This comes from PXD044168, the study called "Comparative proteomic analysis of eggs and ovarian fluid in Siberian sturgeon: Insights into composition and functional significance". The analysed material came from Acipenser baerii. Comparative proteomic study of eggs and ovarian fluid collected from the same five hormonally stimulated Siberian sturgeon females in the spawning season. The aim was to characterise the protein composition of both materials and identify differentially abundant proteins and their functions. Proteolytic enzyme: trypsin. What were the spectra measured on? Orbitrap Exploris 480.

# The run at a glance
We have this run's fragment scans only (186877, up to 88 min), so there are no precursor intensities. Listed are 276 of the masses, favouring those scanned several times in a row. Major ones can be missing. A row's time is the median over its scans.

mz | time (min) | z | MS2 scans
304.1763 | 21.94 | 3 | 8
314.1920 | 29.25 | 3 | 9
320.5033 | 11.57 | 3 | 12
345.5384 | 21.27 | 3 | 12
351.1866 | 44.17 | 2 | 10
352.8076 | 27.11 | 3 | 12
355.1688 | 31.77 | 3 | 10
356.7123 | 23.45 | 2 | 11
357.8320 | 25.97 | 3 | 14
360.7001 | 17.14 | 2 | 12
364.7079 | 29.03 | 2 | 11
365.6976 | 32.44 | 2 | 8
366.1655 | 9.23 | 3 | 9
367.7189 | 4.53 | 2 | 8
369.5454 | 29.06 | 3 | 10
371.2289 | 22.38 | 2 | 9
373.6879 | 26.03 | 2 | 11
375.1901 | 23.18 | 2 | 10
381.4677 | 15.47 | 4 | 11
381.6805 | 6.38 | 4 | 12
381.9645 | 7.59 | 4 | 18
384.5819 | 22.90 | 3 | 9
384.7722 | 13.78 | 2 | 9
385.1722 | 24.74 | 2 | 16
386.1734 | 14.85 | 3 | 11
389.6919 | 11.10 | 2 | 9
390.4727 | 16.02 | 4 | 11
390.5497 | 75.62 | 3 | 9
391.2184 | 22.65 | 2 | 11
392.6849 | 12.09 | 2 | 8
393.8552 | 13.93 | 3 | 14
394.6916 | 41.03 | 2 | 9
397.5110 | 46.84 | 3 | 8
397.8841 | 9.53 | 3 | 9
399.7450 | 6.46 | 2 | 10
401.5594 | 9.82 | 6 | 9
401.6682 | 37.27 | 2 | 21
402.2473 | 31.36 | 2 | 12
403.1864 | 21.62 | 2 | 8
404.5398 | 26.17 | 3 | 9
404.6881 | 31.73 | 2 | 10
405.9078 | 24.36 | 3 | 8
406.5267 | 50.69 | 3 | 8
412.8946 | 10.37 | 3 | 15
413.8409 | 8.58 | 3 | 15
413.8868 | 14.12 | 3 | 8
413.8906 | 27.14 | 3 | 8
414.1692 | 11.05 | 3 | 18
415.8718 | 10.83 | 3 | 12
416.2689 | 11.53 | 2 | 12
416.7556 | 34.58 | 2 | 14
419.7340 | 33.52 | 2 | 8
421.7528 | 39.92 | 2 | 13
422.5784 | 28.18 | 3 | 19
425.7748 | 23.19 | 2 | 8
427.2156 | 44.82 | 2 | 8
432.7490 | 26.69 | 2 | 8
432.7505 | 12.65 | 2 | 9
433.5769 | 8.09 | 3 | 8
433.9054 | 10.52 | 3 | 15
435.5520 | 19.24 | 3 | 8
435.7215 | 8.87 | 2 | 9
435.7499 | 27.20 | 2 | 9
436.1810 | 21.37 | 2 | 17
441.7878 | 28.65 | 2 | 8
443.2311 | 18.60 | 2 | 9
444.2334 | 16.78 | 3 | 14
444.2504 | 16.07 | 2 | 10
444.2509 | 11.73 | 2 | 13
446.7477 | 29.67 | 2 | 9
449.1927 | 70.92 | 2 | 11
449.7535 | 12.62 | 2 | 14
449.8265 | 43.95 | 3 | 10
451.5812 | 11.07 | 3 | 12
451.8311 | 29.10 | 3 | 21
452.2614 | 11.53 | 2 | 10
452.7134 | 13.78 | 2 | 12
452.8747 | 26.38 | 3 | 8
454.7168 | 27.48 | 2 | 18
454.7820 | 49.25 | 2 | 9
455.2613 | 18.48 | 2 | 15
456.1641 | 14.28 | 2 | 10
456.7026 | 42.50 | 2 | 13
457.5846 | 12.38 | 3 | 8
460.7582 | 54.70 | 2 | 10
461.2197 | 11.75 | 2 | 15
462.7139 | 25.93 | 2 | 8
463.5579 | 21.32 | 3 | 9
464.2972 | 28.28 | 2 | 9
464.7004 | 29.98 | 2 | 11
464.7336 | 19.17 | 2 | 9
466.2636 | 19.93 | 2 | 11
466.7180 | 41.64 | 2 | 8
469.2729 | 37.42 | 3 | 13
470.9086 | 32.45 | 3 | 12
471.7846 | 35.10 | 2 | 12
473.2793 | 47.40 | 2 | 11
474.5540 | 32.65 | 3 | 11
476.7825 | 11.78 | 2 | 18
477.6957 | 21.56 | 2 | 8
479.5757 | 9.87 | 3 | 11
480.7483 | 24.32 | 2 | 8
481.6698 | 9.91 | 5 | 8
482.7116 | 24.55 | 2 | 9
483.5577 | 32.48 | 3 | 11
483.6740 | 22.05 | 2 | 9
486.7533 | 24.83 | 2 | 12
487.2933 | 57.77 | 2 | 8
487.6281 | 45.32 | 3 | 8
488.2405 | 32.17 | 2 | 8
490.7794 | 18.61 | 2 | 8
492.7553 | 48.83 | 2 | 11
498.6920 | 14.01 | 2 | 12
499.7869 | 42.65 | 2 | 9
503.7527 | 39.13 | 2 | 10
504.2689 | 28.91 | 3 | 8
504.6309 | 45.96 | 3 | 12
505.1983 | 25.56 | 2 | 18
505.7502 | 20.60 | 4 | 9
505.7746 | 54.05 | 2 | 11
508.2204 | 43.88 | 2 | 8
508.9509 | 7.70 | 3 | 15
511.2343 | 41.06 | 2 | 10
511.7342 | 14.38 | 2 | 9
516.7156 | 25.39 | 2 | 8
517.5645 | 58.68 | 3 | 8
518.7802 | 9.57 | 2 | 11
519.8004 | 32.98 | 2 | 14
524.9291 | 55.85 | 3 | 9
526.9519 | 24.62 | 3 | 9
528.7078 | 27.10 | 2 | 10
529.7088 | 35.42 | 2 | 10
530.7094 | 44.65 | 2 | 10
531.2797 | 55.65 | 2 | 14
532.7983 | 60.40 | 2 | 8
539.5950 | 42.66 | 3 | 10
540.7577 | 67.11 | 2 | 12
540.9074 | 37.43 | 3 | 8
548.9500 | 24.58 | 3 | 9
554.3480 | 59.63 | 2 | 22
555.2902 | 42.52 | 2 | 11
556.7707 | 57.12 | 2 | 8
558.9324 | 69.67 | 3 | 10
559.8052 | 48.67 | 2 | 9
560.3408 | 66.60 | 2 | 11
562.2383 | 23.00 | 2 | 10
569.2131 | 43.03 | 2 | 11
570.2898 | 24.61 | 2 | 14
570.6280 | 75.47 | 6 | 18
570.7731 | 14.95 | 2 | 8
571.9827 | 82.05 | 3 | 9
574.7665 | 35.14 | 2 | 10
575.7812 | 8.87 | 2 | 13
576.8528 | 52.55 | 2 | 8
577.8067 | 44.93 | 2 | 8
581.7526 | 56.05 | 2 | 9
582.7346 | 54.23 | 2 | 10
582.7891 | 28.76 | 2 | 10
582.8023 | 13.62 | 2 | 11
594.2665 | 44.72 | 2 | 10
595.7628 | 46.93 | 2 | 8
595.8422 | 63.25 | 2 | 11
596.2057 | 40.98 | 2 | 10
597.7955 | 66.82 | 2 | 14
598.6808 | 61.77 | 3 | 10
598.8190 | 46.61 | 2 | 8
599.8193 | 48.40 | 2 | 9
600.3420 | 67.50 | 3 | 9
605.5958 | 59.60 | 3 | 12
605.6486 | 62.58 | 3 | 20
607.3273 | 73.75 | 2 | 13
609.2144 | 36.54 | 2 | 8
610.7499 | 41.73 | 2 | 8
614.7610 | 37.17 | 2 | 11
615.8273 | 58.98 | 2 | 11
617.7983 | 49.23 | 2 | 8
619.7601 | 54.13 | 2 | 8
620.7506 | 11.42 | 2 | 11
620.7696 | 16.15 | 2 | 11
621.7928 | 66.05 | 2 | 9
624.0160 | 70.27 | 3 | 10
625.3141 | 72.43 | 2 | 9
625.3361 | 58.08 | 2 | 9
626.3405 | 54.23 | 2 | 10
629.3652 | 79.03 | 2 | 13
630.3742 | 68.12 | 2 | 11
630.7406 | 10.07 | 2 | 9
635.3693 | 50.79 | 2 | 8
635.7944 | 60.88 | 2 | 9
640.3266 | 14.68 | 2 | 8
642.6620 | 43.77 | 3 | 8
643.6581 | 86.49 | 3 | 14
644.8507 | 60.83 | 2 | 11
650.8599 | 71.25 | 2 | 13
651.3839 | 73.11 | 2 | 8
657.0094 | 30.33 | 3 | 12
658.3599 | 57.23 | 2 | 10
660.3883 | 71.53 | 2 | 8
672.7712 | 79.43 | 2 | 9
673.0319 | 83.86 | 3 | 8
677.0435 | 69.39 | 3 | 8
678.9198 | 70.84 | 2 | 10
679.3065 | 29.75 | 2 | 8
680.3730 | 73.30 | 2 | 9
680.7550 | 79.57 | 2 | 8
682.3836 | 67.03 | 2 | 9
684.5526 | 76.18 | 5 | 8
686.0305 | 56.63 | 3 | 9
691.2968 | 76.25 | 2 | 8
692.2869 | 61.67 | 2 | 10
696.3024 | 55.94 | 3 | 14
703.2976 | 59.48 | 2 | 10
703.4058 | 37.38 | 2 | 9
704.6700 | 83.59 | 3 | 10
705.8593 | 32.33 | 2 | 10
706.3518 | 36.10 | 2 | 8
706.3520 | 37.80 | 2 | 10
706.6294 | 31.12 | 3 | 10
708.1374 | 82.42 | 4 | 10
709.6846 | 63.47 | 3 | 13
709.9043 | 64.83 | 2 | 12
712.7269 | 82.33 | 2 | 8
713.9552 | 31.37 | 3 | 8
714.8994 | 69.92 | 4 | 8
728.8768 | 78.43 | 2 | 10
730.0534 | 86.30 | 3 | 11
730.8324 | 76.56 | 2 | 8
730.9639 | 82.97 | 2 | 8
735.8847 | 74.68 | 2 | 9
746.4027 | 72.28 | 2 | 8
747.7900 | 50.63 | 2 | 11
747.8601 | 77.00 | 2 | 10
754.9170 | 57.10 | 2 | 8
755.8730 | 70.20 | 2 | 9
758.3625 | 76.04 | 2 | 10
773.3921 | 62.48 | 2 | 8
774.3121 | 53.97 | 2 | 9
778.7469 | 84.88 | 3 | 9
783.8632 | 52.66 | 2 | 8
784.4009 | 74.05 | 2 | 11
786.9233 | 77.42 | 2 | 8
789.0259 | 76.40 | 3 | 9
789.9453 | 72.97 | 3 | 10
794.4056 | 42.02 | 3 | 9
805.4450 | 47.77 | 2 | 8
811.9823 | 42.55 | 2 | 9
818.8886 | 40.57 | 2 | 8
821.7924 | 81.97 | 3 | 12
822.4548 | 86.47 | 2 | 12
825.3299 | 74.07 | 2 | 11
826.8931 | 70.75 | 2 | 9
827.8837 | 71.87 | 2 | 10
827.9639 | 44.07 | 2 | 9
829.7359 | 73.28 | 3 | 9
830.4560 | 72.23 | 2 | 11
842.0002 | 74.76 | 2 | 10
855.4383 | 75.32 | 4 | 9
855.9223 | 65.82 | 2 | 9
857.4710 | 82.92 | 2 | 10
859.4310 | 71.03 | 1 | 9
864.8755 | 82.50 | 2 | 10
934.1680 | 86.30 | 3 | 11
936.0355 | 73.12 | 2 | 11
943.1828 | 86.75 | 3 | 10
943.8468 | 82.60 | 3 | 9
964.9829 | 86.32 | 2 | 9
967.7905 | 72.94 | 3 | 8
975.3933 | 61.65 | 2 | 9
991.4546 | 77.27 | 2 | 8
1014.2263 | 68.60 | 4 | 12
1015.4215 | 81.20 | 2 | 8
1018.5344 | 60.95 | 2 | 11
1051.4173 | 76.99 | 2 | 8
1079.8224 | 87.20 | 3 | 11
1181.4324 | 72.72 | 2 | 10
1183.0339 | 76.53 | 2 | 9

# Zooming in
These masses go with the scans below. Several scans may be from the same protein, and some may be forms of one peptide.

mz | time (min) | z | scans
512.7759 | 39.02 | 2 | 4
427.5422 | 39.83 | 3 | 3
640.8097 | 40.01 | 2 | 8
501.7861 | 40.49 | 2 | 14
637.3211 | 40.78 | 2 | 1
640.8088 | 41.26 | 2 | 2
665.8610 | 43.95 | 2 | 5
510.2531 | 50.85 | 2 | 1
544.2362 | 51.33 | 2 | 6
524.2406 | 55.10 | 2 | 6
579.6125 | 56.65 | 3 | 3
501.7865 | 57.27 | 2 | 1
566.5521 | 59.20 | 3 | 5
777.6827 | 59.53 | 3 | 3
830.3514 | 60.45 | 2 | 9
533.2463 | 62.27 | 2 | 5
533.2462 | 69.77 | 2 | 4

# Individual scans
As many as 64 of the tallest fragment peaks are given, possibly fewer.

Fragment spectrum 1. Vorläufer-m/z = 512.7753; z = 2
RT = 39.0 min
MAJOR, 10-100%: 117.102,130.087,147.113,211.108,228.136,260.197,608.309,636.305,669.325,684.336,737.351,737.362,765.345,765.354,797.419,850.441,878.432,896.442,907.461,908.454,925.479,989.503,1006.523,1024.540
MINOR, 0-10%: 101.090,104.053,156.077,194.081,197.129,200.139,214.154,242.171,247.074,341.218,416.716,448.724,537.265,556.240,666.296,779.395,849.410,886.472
Likeliest peptide: VQLMAAELK with a sodium ion in place of a proton (+21.982 Da) (unlocalised)
Assignment confidence: probable
Source protein: Vitellogenin (EOD39_12989, A0A662YPP2, Acipenser ruthenus)
Peak identities:
- y7, 797.42
- y8, 925.48
- b7, 765.35
- b2, 228.14
- y6, 684.34
- y1, 147.11
- y8-17, 908.45
- y1-17, 130.09
- a7, 737.36
- a8, 850.44
- y8-18, 907.46
- b8, 878.43
- y2, 260.20
- b2-17, 211.11
- b3, 341.22
- a2, 200.14
- Imm-M, 104.05

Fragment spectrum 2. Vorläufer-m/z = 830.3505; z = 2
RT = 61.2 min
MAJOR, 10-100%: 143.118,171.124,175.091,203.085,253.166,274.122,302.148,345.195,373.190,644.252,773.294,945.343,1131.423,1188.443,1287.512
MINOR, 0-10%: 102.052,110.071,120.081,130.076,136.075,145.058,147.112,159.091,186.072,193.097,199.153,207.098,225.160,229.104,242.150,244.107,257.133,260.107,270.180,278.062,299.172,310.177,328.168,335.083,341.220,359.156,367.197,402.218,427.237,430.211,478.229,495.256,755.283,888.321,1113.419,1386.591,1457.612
Likeliest peptide: AMAVVGWGDEC[Methylthio]QGYK
Assignment confidence: secure
Source protein: Vitellogenin (EOD39_12989, A0A662YPP2, Acipenser ruthenus)
Peak identities:
- y10, 1188.44
- b3, 274.12
- y11, 1287.51
- y8, 945.34
- b2, 203.09
- b4, 373.19
- y9, 1131.42
- a4, 345.20
- a2, 175.09
- y6, 773.29
- y5, 644.25
- y3, 367.20
- y7, 888.32
- y4, 495.26
- Imm-W, 159.09
- y12, 1386.59
- y13, 1457.61
- y1, 147.11
- int. AVV, 270.18
- y4-17, 478.23
- Imm-Y, 136.08
- y2, 310.18
- y9-18, 1113.42
- y6-18, 755.28
- int. GW, 244.11
- int. C[Methylthio]Q, 278.06
- int. C[Methylthio]QG, 335.08

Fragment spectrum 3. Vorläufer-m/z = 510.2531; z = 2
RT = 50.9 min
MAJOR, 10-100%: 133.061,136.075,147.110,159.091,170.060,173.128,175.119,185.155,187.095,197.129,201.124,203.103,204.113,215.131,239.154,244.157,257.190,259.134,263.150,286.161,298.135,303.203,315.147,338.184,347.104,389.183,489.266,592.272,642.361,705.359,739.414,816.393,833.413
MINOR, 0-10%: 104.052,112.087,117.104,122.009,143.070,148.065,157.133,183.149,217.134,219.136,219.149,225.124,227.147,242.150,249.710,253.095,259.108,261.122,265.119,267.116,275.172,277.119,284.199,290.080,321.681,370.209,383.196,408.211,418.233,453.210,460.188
Likeliest peptide: WQICADGVK
Assignment confidence: secure
Source protein: Vitellogenin (EOD39_12989, A0A662YPP2, Acipenser ruthenus)
Peak identities:
- Imm-W, 159.09
- y7, 705.36
- y8-17, 816.39
- y6, 592.27
- y3, 303.20
- y8, 833.41
- y5, 489.27
- b2, 315.15
- int. CADG, 347.10
- y4, 418.23
- y8-18^2, 408.21
- int. CAD, 290.08

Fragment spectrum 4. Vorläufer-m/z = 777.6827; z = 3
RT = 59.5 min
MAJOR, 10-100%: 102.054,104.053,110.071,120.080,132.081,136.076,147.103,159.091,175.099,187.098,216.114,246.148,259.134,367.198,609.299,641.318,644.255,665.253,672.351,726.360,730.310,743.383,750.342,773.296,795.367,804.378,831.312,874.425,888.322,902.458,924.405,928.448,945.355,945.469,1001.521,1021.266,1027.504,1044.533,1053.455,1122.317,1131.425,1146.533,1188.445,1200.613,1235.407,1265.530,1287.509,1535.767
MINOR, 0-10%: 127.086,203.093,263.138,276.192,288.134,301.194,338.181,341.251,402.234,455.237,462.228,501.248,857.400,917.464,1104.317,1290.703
Compared with scan 2, this peptide measures about 671.34 Da heavier. Recurring here: scan 2's y3, y5, y6, y7, y8, y9, y10 and y11. Shifted by that mass: scan 2's b2 to 874.43 (b7 here), b3 to 945.47 (b8 here), b4 to 1044.53 (b9 here).
Likeliest peptide: LSHYK[Carbamyl]AMAVVGWGDEC[Methylthio]QGYK
Assignment confidence: probable
Source protein: Vitellogenin (EOD39_12989, A0A662YPP2, Acipenser ruthenus)
Peak identities:
- Imm-W, 159.09
- y8, 945.36
- y10, 1188.45
- b7, 874.43
- b9, 1044.53
- y9, 1131.43
- b6, 743.38
- y11, 1287.51
- y7, 888.32
- Imm-M, 104.05
- y6, 773.30
- y5, 644.26
- b9-17, 1027.50
- y3, 367.20
- b8, 945.47
- b8-17, 928.45
- b5, 672.35
- Imm-Y, 136.08
- b11, 1200.61
- Imm-H, 110.07
- Imm-E, 102.05
- b6-17, 726.36
- b7-17, 857.40
- b3, 338.18
- b4, 501.25
- a8, 917.46

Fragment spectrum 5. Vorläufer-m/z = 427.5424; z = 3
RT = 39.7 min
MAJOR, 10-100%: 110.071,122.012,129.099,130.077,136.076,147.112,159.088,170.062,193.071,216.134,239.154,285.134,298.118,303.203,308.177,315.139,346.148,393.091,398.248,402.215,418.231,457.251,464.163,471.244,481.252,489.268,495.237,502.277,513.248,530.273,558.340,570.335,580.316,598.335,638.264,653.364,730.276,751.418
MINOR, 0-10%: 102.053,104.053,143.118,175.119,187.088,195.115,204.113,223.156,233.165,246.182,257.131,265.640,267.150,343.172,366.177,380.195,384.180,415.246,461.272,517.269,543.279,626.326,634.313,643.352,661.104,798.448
Compared with scan 3, the neutral mass is about 261.11 Da heavier. Recurring here: scan 3's y3, y4 and y5.
Likeliest peptide: SKWQIC[Methylthio]ADGVK
Assignment confidence: secure
Source protein: Vitellogenin (EOD39_12989, A0A662YPP2, Acipenser ruthenus)
Peak identities:
- y6, 638.26
- y1, 147.11
- y5, 489.27
- y3, 303.20
- y4, 418.23
- b4, 530.27
- b4-17, 513.25
- a4, 502.28
- int. C[Methylthio]ADG, 393.09
- b2, 216.13
- b3, 402.22
- b5-17, 626.33
- b5, 643.35
- y2, 246.18
- b4^2, 265.64

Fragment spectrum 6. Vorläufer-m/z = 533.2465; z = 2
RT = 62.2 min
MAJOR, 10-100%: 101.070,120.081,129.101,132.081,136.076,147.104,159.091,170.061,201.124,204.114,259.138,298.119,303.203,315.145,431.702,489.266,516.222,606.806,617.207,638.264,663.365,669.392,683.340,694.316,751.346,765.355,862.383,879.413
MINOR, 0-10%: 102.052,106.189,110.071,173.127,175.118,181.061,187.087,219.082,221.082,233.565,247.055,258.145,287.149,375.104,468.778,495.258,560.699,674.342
Relative to scan 3, this peptide measures about 45.99 Da heavier. Recurring here: scan 3's b2, y3 and y5. Moved by the same mass: scan 3's y6 to 638.26, y7 to 751.35, y8 to 879.41.
Likeliest peptide: WQIC[Methylthio]ADGVK
Assignment confidence: secure
Source protein: Vitellogenin (EOD39_12989, A0A662YPP2, Acipenser ruthenus)
Peak identities:
- y8-17, 862.38
- y7, 751.35
- Imm-W, 159.09
- y6, 638.26
- y1-18, 129.10
- y8, 879.41
- b2, 315.15
- y3, 303.20
- y5, 489.27
- b2-17, 298.12
- Imm-Q, 101.07
- a2, 287.15

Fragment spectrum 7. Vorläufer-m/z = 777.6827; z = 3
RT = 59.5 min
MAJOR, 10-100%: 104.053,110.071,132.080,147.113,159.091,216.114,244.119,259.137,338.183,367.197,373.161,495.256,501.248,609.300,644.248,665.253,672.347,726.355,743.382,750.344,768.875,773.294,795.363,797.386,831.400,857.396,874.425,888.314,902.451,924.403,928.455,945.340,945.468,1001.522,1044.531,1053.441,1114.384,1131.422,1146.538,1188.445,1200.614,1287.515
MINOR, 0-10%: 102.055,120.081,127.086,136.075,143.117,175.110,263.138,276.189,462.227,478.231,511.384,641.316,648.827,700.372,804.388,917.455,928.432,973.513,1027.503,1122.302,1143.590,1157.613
Same precursor as scan 4 and at about the same time. Shared peaks include scan 4's y3, y5, y6, y7, y8, y9, y10 and y11.
Likeliest peptide: LSHYK[Carbamyl]AMAVVGWGDEC[Methylthio]QGYK
Assignment confidence: probable
Source protein: Vitellogenin (EOD39_12989, A0A662YPP2, Acipenser ruthenus)
Peak identities:
- y8, 945.34
- y10, 1188.45
- Imm-W, 159.09
- b9, 1044.53
- b7, 874.43
- b6, 743.38
- y9, 1131.42
- y11, 1287.52
- y7, 888.31
- y5, 644.25
- y6, 773.29
- y3, 367.20
- Imm-M, 104.05
- b7-17, 857.40
- y1, 147.11
- b5, 672.35
- b8, 945.47
- Imm-H, 110.07
- b11, 1200.61
- y4, 495.26
- b4, 501.25
- b3, 338.18
- b6-17, 726.36
- y9-17, 1114.38
- b8-17, 928.43
- Imm-Y, 136.08
- Imm-E, 102.06
- b10, 1143.59
- y4-17, 478.23
- b9-17, 1027.50

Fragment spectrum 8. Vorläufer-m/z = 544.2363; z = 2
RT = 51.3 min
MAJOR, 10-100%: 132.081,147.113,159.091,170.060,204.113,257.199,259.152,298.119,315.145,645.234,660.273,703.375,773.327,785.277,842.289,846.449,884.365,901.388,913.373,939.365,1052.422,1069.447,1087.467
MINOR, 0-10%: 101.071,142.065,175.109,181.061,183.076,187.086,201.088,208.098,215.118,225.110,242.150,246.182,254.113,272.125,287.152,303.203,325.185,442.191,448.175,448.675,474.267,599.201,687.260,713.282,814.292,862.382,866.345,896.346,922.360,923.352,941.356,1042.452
Against scan 6, the neutral mass is about 21.98 Da heavier. The peaks in common include scan 6's b2 and y3. Shifted by that mass: scan 6's y7 to 773.33, y8 to 901.39.
Likeliest peptide: WQIC[Methylthio]ADGVK and a sodium ion in place of a proton (+21.982 Da), position not fixed by the fragments
Assignment confidence: probable
Source protein: Vitellogenin (EOD39_12989, A0A662YPP2, Acipenser ruthenus)
Peak identities:
- Imm-W, 159.09
- y7, 773.33
- y8, 901.39
- y8-17, 884.37
- y1, 147.11
- b7, 842.29
- prec, 1087.47
- b6, 785.28
- b2, 315.15
- b2-17, 298.12
- b8, 941.36
- y3, 303.20
- y8-18^2, 442.19
- int. QI, 242.15
- a7, 814.29
- b8-18, 923.35
- a2, 287.15
- Imm-Q, 101.07
- y2, 246.18

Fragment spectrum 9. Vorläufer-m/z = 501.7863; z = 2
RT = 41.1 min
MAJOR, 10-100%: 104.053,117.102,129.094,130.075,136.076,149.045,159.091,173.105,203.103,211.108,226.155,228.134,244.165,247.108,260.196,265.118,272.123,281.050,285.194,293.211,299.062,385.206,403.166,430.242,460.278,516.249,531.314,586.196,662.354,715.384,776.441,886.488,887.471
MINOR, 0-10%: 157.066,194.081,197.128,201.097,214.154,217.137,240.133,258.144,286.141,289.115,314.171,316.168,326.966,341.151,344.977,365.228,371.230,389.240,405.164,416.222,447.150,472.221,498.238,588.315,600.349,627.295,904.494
Relative to scan 1, this peptide measures about 21.98 Da lighter. The peaks in common include that scan's b2 and y2. Shifted by that mass: that scan's y6 to 662.35.
Likeliest peptide: VQLMAAELK
Assignment confidence: secure
Source protein: Vitellogenin (EOD39_12989, A0A662YPP2, Acipenser ruthenus)
Peak identities:
- b2, 228.13
- y6, 662.35
- b2-17, 211.11
- y5, 531.31
- y2, 260.20
- y4, 460.28
- int. MAAE, 403.17
- int. AAE, 272.12
- Imm-M, 104.05
- int. AAEL, 385.21
- y3-18, 371.23
- y3, 389.24
- int. LMA, 316.17
- int. AEL, 314.17

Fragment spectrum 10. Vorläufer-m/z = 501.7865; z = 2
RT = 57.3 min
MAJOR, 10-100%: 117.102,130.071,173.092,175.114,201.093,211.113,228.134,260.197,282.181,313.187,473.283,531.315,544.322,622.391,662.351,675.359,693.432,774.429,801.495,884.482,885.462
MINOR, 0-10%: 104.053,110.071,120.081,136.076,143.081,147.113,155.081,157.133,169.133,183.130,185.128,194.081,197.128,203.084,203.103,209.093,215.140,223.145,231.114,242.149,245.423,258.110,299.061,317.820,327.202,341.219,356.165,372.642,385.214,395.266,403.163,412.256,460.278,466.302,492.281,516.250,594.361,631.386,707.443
Same precursor as scan 9, but 16 min later. Shared peaks include that scan's b2, y2, y4, y5 and y6.
Likeliest peptide: VQLMAAELK
Assignment confidence: secure
Source protein: Vitellogenin (EOD39_12989, A0A662YPP2, Acipenser ruthenus)
Peak identities:
- b2, 228.13
- y6, 662.35
- y2, 260.20
- y5, 531.32
- y1, 147.11
- Imm-M, 104.05
- y4, 460.28
- b3, 341.22

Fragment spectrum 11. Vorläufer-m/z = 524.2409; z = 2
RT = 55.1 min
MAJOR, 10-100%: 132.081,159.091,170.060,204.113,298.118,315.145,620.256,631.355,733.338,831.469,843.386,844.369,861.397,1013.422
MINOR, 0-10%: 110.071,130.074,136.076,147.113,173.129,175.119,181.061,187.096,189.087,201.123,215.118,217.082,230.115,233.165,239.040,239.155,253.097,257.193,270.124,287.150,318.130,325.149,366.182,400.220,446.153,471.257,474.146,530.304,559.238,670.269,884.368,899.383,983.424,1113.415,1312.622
Against scan 6, the neutral mass is about 18.01 Da lighter. Recurring here: scan 6's b2. Moved by the same mass: that scan's y5 to 471.26, y6 to 620.26, y7 to 733.34, y8 to 861.40.
Likeliest peptide: WQIC[Methylthio]AD[Dehydrated]GVK
Assignment confidence: probable
Source protein: Vitellogenin (EOD39_12989, A0A662YPP2, Acipenser ruthenus)
Peak identities:
- y7, 733.34
- y8-17, 844.37
- Imm-W, 159.09
- y6, 620.26
- y8, 861.40
- b2-17, 298.12
- b2, 315.15
- y8-18, 843.39
- y5, 471.26
- y1, 147.11
- a2, 287.15
- y4, 400.22
- int. AD[Dehydrated]GV, 325.15

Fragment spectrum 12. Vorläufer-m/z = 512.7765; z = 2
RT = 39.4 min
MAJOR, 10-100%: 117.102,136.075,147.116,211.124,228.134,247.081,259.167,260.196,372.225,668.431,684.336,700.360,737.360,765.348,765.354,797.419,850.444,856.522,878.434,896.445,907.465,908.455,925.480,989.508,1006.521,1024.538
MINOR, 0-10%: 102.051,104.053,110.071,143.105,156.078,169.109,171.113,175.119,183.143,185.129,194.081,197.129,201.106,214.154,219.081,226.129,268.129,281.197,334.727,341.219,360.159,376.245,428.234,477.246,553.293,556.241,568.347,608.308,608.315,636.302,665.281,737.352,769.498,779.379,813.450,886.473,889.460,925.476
The same precursor as scan 1 and at about the same time. Shared peaks include that scan's b3, b7, b8, y1, y2, y6, y7 and y8.
Likeliest peptide: VQLMAAELK with a sodium ion in place of a proton (+21.982 Da) (unlocalised)
Assignment confidence: probable
Source protein: Vitellogenin (EOD39_12989, A0A662YPP2, Acipenser ruthenus)
Peak identities:
- y7, 797.42
- b7, 765.35
- y8, 925.48
- y6, 684.34
- b2, 228.13
- a7, 737.36
- y1, 147.12
- y8-17, 908.46
- a8, 850.44
- y8-18, 907.47
- b8, 878.43
- y2, 260.20
- Imm-M, 104.05
- y5, 553.29
- b3, 341.22

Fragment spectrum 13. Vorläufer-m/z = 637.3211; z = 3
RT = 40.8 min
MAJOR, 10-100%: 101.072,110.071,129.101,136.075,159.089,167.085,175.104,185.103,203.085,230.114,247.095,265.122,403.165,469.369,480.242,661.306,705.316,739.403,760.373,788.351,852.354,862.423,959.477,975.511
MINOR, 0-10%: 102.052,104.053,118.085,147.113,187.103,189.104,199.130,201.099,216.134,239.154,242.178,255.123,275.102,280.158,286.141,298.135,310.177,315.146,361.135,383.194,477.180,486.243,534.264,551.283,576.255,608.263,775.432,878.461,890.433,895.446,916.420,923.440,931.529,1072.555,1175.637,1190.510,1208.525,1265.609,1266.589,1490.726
Likeliest peptide: SKWQIC[Methylthio]ADGVKLSHYK selected as M+1
Assignment confidence: probable
Source protein: Vitellogenin (EOD39_12989, A0A662YPP2, Acipenser ruthenus)
Peak identities:
- y1-18, 129.10
- Imm-Y, 136.08
- Imm-Q, 101.07
- Imm-W, 159.09
- Imm-H, 110.07
- y6, 775.43
- y11, 1266.59
- b2, 216.13
- y1, 147.11
- y13-17, 1490.73
- y2, 310.18
- y4, 534.26
- y8, 931.53

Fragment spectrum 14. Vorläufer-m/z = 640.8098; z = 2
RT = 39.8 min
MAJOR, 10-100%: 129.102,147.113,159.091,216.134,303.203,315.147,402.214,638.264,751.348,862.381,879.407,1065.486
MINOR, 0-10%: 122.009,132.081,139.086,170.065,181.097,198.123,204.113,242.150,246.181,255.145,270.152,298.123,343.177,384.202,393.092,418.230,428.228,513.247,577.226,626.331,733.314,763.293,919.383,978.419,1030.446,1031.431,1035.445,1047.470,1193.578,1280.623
The same neutral mass as scan 5, at another charge and at about the same time. Recurring here: that scan's b2, b3, y1, y2, y3, y4 and y6.
Likeliest peptide: SKWQIC[Methylthio]ADGVK
Assignment confidence: secure
Source protein: Vitellogenin (EOD39_12989, A0A662YPP2, Acipenser ruthenus)
Peak identities:
- y1-18, 129.10
- y9, 1065.49
- y7, 751.35
- y8, 879.41
- b2, 216.13
- y6, 638.26
- y8-17, 862.38
- y3, 303.20
- b3, 402.21
- Imm-W, 159.09
- y1, 147.11
- int. WQ, 315.15
- b2-18, 198.12
- y4, 418.23
- y10, 1193.58
- y9-18, 1047.47
- b3-18, 384.20
- int. WQI, 428.23
- int. C[Methylthio]ADG, 393.09
- b9, 1035.45
- int. WQIC[Methylthio], 577.23
- b4-17, 513.25
- b8, 978.42
- b5-17, 626.33
- y2, 246.18
- int. QI, 242.15

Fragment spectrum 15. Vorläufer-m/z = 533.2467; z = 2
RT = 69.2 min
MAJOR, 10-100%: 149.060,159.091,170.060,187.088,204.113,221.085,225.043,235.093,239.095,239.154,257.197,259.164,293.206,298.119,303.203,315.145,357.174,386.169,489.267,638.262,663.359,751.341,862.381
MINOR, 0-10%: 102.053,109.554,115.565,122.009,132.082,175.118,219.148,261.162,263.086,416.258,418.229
The same precursor as scan 6, but 7 min later. The peaks in common include that scan's b2, y3, y5, y6 and y7.
Likeliest peptide: WQIC[Methylthio]ADGVK
Assignment confidence: secure
Source protein: Vitellogenin (EOD39_12989, A0A662YPP2, Acipenser ruthenus)
Peak identities:
- Imm-W, 159.09
- y8-17, 862.38
- y7, 751.34
- int. IC[Methylthio]-28, 235.09
- y6, 638.26
- y3, 303.20
- b2-17, 298.12
- b2, 315.15
- y5, 489.27
- int. IC[Methylthio], 263.09
- y4, 418.23

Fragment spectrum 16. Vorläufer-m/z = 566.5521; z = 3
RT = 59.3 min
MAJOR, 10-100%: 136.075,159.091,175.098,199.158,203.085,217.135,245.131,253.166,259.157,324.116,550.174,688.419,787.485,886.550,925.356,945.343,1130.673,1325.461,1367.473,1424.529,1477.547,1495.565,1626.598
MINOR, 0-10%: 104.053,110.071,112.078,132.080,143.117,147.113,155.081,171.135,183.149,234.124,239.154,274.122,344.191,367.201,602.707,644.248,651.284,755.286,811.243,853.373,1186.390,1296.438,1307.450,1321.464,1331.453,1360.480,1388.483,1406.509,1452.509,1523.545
Relative to scan 2, this peptide measures about 37.95 Da heavier. Shared peaks include scan 2's b2, b3, y1, y3 and y5. Moved by the same mass: scan 2's y6 to 811.24, y11 to 1325.46, y12 to 1424.53, y13 to 1495.57.
Likeliest peptide: AMAVVGWGDEC[Methylthio]QGYK with a calcium ion in place of two protons (+37.947 Da) (unlocalised)
Assignment confidence: probable
Source protein: Vitellogenin (EOD39_12989, A0A662YPP2, Acipenser ruthenus)
Peak identities:
- y13, 1495.57
- Imm-Y, 136.08
- Imm-W, 159.09
- y13-18, 1477.55
- y14, 1626.60
- b2, 203.09
- y12, 1424.53
- y11, 1325.46
- b13, 1388.48
- y1, 147.11
- Imm-M, 104.05
- y5, 644.25
- b12, 1331.45
- y12-18, 1406.51
- b3, 274.12
- y3, 367.20
- a13, 1360.48
- y11-18, 1307.45
- y6, 811.24

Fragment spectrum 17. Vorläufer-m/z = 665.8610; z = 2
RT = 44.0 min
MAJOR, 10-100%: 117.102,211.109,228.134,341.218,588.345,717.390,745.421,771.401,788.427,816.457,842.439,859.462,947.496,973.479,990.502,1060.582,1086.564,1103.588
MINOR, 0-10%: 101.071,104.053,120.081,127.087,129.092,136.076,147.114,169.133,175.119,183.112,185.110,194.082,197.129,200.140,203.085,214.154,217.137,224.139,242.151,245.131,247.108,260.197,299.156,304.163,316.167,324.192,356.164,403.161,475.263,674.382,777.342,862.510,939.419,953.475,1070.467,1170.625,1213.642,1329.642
Relative to scan 10, this peptide measures about 328.15 Da heavier. The peaks in common include that scan's b2 and b3. Shifted by that mass: scan 10's y1 to 475.26 (y3 here), y2 to 588.35 (y4 here), y4 to 788.43 (y6 here), y5 to 859.46 (y7 here), y6 to 990.50 (y8 here).
Likeliest peptide: VQLMAAELK[Carbamyl]ER
Assignment confidence: probable
Source protein: Vitellogenin (EOD39_12989, A0A662YPP2, Acipenser ruthenus)
Peak identities:
- b2, 228.13
- y9, 1103.59
- y7, 859.46
- y8, 990.50
- b3, 341.22
- y6, 788.43
- y9-17, 1086.56
- b2-17, 211.11
- y8-17, 973.48
- y7-17, 842.44
- y5, 717.39
- y4, 588.35
- y6-17, 771.40
- y1, 175.12
- y3, 475.26
- y10-18, 1213.64
- int. LM-28, 217.14
- a2, 200.14
- Imm-M, 104.05
- Imm-Q, 101.07
- int. LMA, 316.17
- int. LM, 245.13
- int. QL-28, 214.15
- int. QL, 242.15
- y2, 304.16
- b3-17, 324.19
- int. MA, 203.09

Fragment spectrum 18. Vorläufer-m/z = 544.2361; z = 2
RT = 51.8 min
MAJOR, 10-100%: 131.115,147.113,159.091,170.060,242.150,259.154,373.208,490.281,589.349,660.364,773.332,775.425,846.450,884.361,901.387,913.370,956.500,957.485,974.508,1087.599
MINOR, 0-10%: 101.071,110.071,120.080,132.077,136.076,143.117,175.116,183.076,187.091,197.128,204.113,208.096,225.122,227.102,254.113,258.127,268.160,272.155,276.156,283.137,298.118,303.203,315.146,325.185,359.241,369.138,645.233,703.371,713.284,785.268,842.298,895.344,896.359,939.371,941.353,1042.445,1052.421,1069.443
The same precursor as scan 8. The peaks in common include that scan's b2, b6, b7, b8, y1, y3, y7 and y8.
Likeliest peptide: WQIC[Methylthio]ADGVK with a sodium ion in place of a proton (+21.982 Da) (unlocalised)
Assignment confidence: probable
Source protein: Vitellogenin (EOD39_12989, A0A662YPP2, Acipenser ruthenus)
Peak identities:
- Imm-W, 159.09
- y7, 773.33
- y8-17, 884.36
- y8, 901.39
- a8, 913.37
- y1, 147.11
- b7, 842.30
- b2-17, 298.12
- b2, 315.15
- b6, 785.27
- b8, 941.35
- y3, 303.20
- Imm-Q, 101.07

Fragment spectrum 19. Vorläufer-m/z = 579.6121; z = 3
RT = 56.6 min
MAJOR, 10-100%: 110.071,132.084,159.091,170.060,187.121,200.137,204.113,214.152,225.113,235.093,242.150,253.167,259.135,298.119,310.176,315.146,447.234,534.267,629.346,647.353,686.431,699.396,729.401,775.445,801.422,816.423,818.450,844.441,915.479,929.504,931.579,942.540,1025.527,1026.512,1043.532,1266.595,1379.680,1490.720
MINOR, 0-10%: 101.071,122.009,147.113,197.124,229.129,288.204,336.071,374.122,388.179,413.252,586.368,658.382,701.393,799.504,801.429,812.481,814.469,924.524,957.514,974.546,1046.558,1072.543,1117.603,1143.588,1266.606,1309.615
Relative to scan 15, the neutral mass is about 671.34 Da heavier. The peaks in common include scan 15's b2. Shifted by that mass: that scan's y3 to 974.55 (y8 here), y6 to 1309.62 (y11 here).
Likeliest peptide: WQIC[Methylthio]ADGVK[Carbamyl]LSHYK
Assignment confidence: probable
Source protein: Vitellogenin (EOD39_12989, A0A662YPP2, Acipenser ruthenus)
Peak identities:
- Imm-W, 159.09
- y5, 647.35
- y4, 534.27
- y6-17, 801.42
- b2, 315.15
- b2-17, 298.12
- y2, 310.18
- y6, 818.45
- Imm-H, 110.07
- y3, 447.23
- y5-18, 629.35
- y9-17, 1072.54
- y8-17, 957.51
- Imm-Q, 101.07
- y8, 974.55
- y1, 147.11
- y10-17, 1143.59
- int. C[Methylthio]AD, 336.07
- y11, 1309.62

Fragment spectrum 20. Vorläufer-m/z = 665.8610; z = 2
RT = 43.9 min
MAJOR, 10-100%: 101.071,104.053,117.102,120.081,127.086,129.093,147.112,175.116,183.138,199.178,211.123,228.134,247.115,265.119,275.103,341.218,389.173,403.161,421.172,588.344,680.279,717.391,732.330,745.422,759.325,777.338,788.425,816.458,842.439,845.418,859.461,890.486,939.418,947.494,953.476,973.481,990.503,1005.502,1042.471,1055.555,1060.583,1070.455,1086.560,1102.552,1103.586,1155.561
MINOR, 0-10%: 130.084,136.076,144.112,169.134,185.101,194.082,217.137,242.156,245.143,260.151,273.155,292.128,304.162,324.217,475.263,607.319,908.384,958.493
The same precursor as scan 17 and at about the same time. Shared peaks include scan 17's y2, y3, y4, y5, y6, y7, y8 and y9.
Likeliest peptide: VQLMAAELK[Carbamyl]ER
Assignment confidence: probable
Source protein: Vitellogenin (EOD39_12989, A0A662YPP2, Acipenser ruthenus)
Peak identities:
- b2, 228.13
- y9, 1103.59
- y7, 859.46
- y8, 990.50
- y9-17, 1086.56
- y6, 788.43
- b3, 341.22
- Imm-Q, 101.07
- y8-17, 973.48
- int. MAAE, 403.16
- y7-17, 842.44
- y5, 717.39
- y4, 588.34
- Imm-M, 104.05
- y10-18^2, 607.32
- y3, 475.26
- y2, 304.16

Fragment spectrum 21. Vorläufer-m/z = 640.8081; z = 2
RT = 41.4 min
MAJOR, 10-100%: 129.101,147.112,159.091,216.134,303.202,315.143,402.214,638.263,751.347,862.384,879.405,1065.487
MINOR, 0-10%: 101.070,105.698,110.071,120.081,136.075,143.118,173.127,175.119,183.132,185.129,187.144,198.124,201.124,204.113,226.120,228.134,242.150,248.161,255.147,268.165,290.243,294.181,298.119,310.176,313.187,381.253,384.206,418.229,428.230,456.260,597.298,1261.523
Same precursor as scan 14, but 2 min later. The peaks in common include scan 14's b3, y1, y3, y4, y6, y7, y8 and y9.
Likeliest peptide: SKWQIC[Methylthio]ADGVK
Assignment confidence: secure
Source protein: Vitellogenin (EOD39_12989, A0A662YPP2, Acipenser ruthenus)
Peak identities:
- y1-18, 129.10
- y9, 1065.49
- y7, 751.35
- b2, 216.13
- y8, 879.41
- y6, 638.26
- y1, 147.11
- y8-17, 862.38
- Imm-W, 159.09
- y3, 303.20
- b3, 402.21
- int. WQ, 315.14
- Imm-Q, 101.07
- y4, 418.23
- b3-18, 384.21
- b2-18, 198.12
- y10^2, 597.30
- int. QI, 242.15
- int. WQI, 428.23

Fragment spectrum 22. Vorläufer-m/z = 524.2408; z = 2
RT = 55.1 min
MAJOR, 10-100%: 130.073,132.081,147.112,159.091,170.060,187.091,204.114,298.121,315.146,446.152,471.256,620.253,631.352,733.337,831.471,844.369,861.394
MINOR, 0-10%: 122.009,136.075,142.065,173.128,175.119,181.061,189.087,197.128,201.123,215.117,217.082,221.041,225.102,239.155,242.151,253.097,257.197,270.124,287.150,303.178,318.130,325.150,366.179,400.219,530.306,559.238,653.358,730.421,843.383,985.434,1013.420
Same precursor as scan 11 and at about the same time. The peaks in common include that scan's b2, y1, y4, y5, y6, y7 and y8.
Likeliest peptide: WQIC[Methylthio]AD[Dehydrated]GVK
Assignment confidence: probable
Source protein: Vitellogenin (EOD39_12989, A0A662YPP2, Acipenser ruthenus)
Peak identities:
- y7, 733.34
- Imm-W, 159.09
- y8-17, 844.37
- y6, 620.25
- b2-17, 298.12
- y8, 861.39
- b2, 315.15
- y5, 471.26
- y1, 147.11
- y8-18, 843.38
- y4, 400.22
- a2, 287.15
- int. AD[Dehydrated]GV, 325.15
- int. C[Methylthio]A, 221.04
- int. QI, 242.15

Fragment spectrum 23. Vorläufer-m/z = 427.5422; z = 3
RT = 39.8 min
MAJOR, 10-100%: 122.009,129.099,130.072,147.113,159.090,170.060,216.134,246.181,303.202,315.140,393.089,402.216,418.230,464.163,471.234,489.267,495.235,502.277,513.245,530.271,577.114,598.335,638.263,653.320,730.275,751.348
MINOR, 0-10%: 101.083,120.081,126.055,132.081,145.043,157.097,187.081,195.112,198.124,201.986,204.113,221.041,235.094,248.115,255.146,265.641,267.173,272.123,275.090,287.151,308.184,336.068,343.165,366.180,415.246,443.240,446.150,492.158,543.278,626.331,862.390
The same neutral mass as scan 14, at another charge and at about the same time. Shared peaks include scan 14's b2, b3, y1, y2, y3, y4, y6 and y7.
Likeliest peptide: SKWQIC[Methylthio]ADGVK
Assignment confidence: secure
Source protein: Vitellogenin (EOD39_12989, A0A662YPP2, Acipenser ruthenus)
Peak identities:
- y6, 638.26
- y1, 147.11
- y5, 489.27
- y3, 303.20
- Imm-W, 159.09
- y4, 418.23
- b2, 216.13
- b4, 530.27
- int. C[Methylthio]ADG, 393.09
- b4-17, 513.25
- a4, 502.28
- b3, 402.22
- y7, 751.35
- y2, 246.18
- int. C[Methylthio]A, 221.04
- b2-18, 198.12
- b5-17, 626.33
- y8-17, 862.39
- int. C[Methylthio]AD, 336.07
- int. KWQ, 443.24
- b4^2, 265.64
- int. DGV, 272.12
- int. GV, 157.10

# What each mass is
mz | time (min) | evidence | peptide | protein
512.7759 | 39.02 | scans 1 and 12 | VQLMAAELK, carrying a sodium ion in place of a proton (+21.982 Da) at an undetermined site | Vitellogenin (A0A662YPP2)
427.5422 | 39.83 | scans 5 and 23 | SKWQIC[Methylthio]ADGVK | Vitellogenin (A0A662YPP2)
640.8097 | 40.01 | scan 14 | SKWQIC[Methylthio]ADGVK | Vitellogenin (A0A662YPP2)
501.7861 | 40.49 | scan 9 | VQLMAAELK | Vitellogenin (A0A662YPP2)
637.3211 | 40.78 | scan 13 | SKWQIC[Methylthio]ADGVKLSHYK selected as M+1 | Vitellogenin (A0A662YPP2)
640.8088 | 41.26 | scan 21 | SKWQIC[Methylthio]ADGVK | Vitellogenin (A0A662YPP2)
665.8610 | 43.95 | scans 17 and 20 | VQLMAAELK[Carbamyl]ER | Vitellogenin (A0A662YPP2)
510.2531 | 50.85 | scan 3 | WQICADGVK | Vitellogenin (A0A662YPP2)
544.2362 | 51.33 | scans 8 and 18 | WQIC[Methylthio]ADGVK with a sodium ion in place of a proton (+21.982 Da) (unlocalised) | Vitellogenin (A0A662YPP2)
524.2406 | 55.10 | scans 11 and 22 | WQIC[Methylthio]AD[Dehydrated]GVK | Vitellogenin (A0A662YPP2)
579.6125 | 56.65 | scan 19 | WQIC[Methylthio]ADGVK[Carbamyl]LSHYK | Vitellogenin (A0A662YPP2)
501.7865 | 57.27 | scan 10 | VQLMAAELK | Vitellogenin (A0A662YPP2)
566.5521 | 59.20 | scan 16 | AMAVVGWGDEC[Methylthio]QGYK with a calcium ion in place of two protons (+37.947 Da) (unlocalised) | Vitellogenin (A0A662YPP2)
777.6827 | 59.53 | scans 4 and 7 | LSHYK[Carbamyl]AMAVVGWGDEC[Methylthio]QGYK | Vitellogenin (A0A662YPP2)
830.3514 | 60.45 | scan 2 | AMAVVGWGDEC[Methylthio]QGYK | Vitellogenin (A0A662YPP2)
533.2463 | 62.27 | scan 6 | WQIC[Methylthio]ADGVK | Vitellogenin (A0A662YPP2)
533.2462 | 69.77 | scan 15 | WQIC[Methylthio]ADGVK | Vitellogenin (A0A662YPP2)

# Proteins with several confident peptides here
- Scans 1, 2, 3, 4, 5, 6, 7, 8, 9, 10, 11, 12, 13, 14, 15, 16, 17, 18, 19, 20, 21, 22 and 23: 8 peptides of Vitellogenin (EOD39_12989, A0A662YPP2, Acipenser ruthenus). These scans cover residues 1198-1239 of its 1635 residues.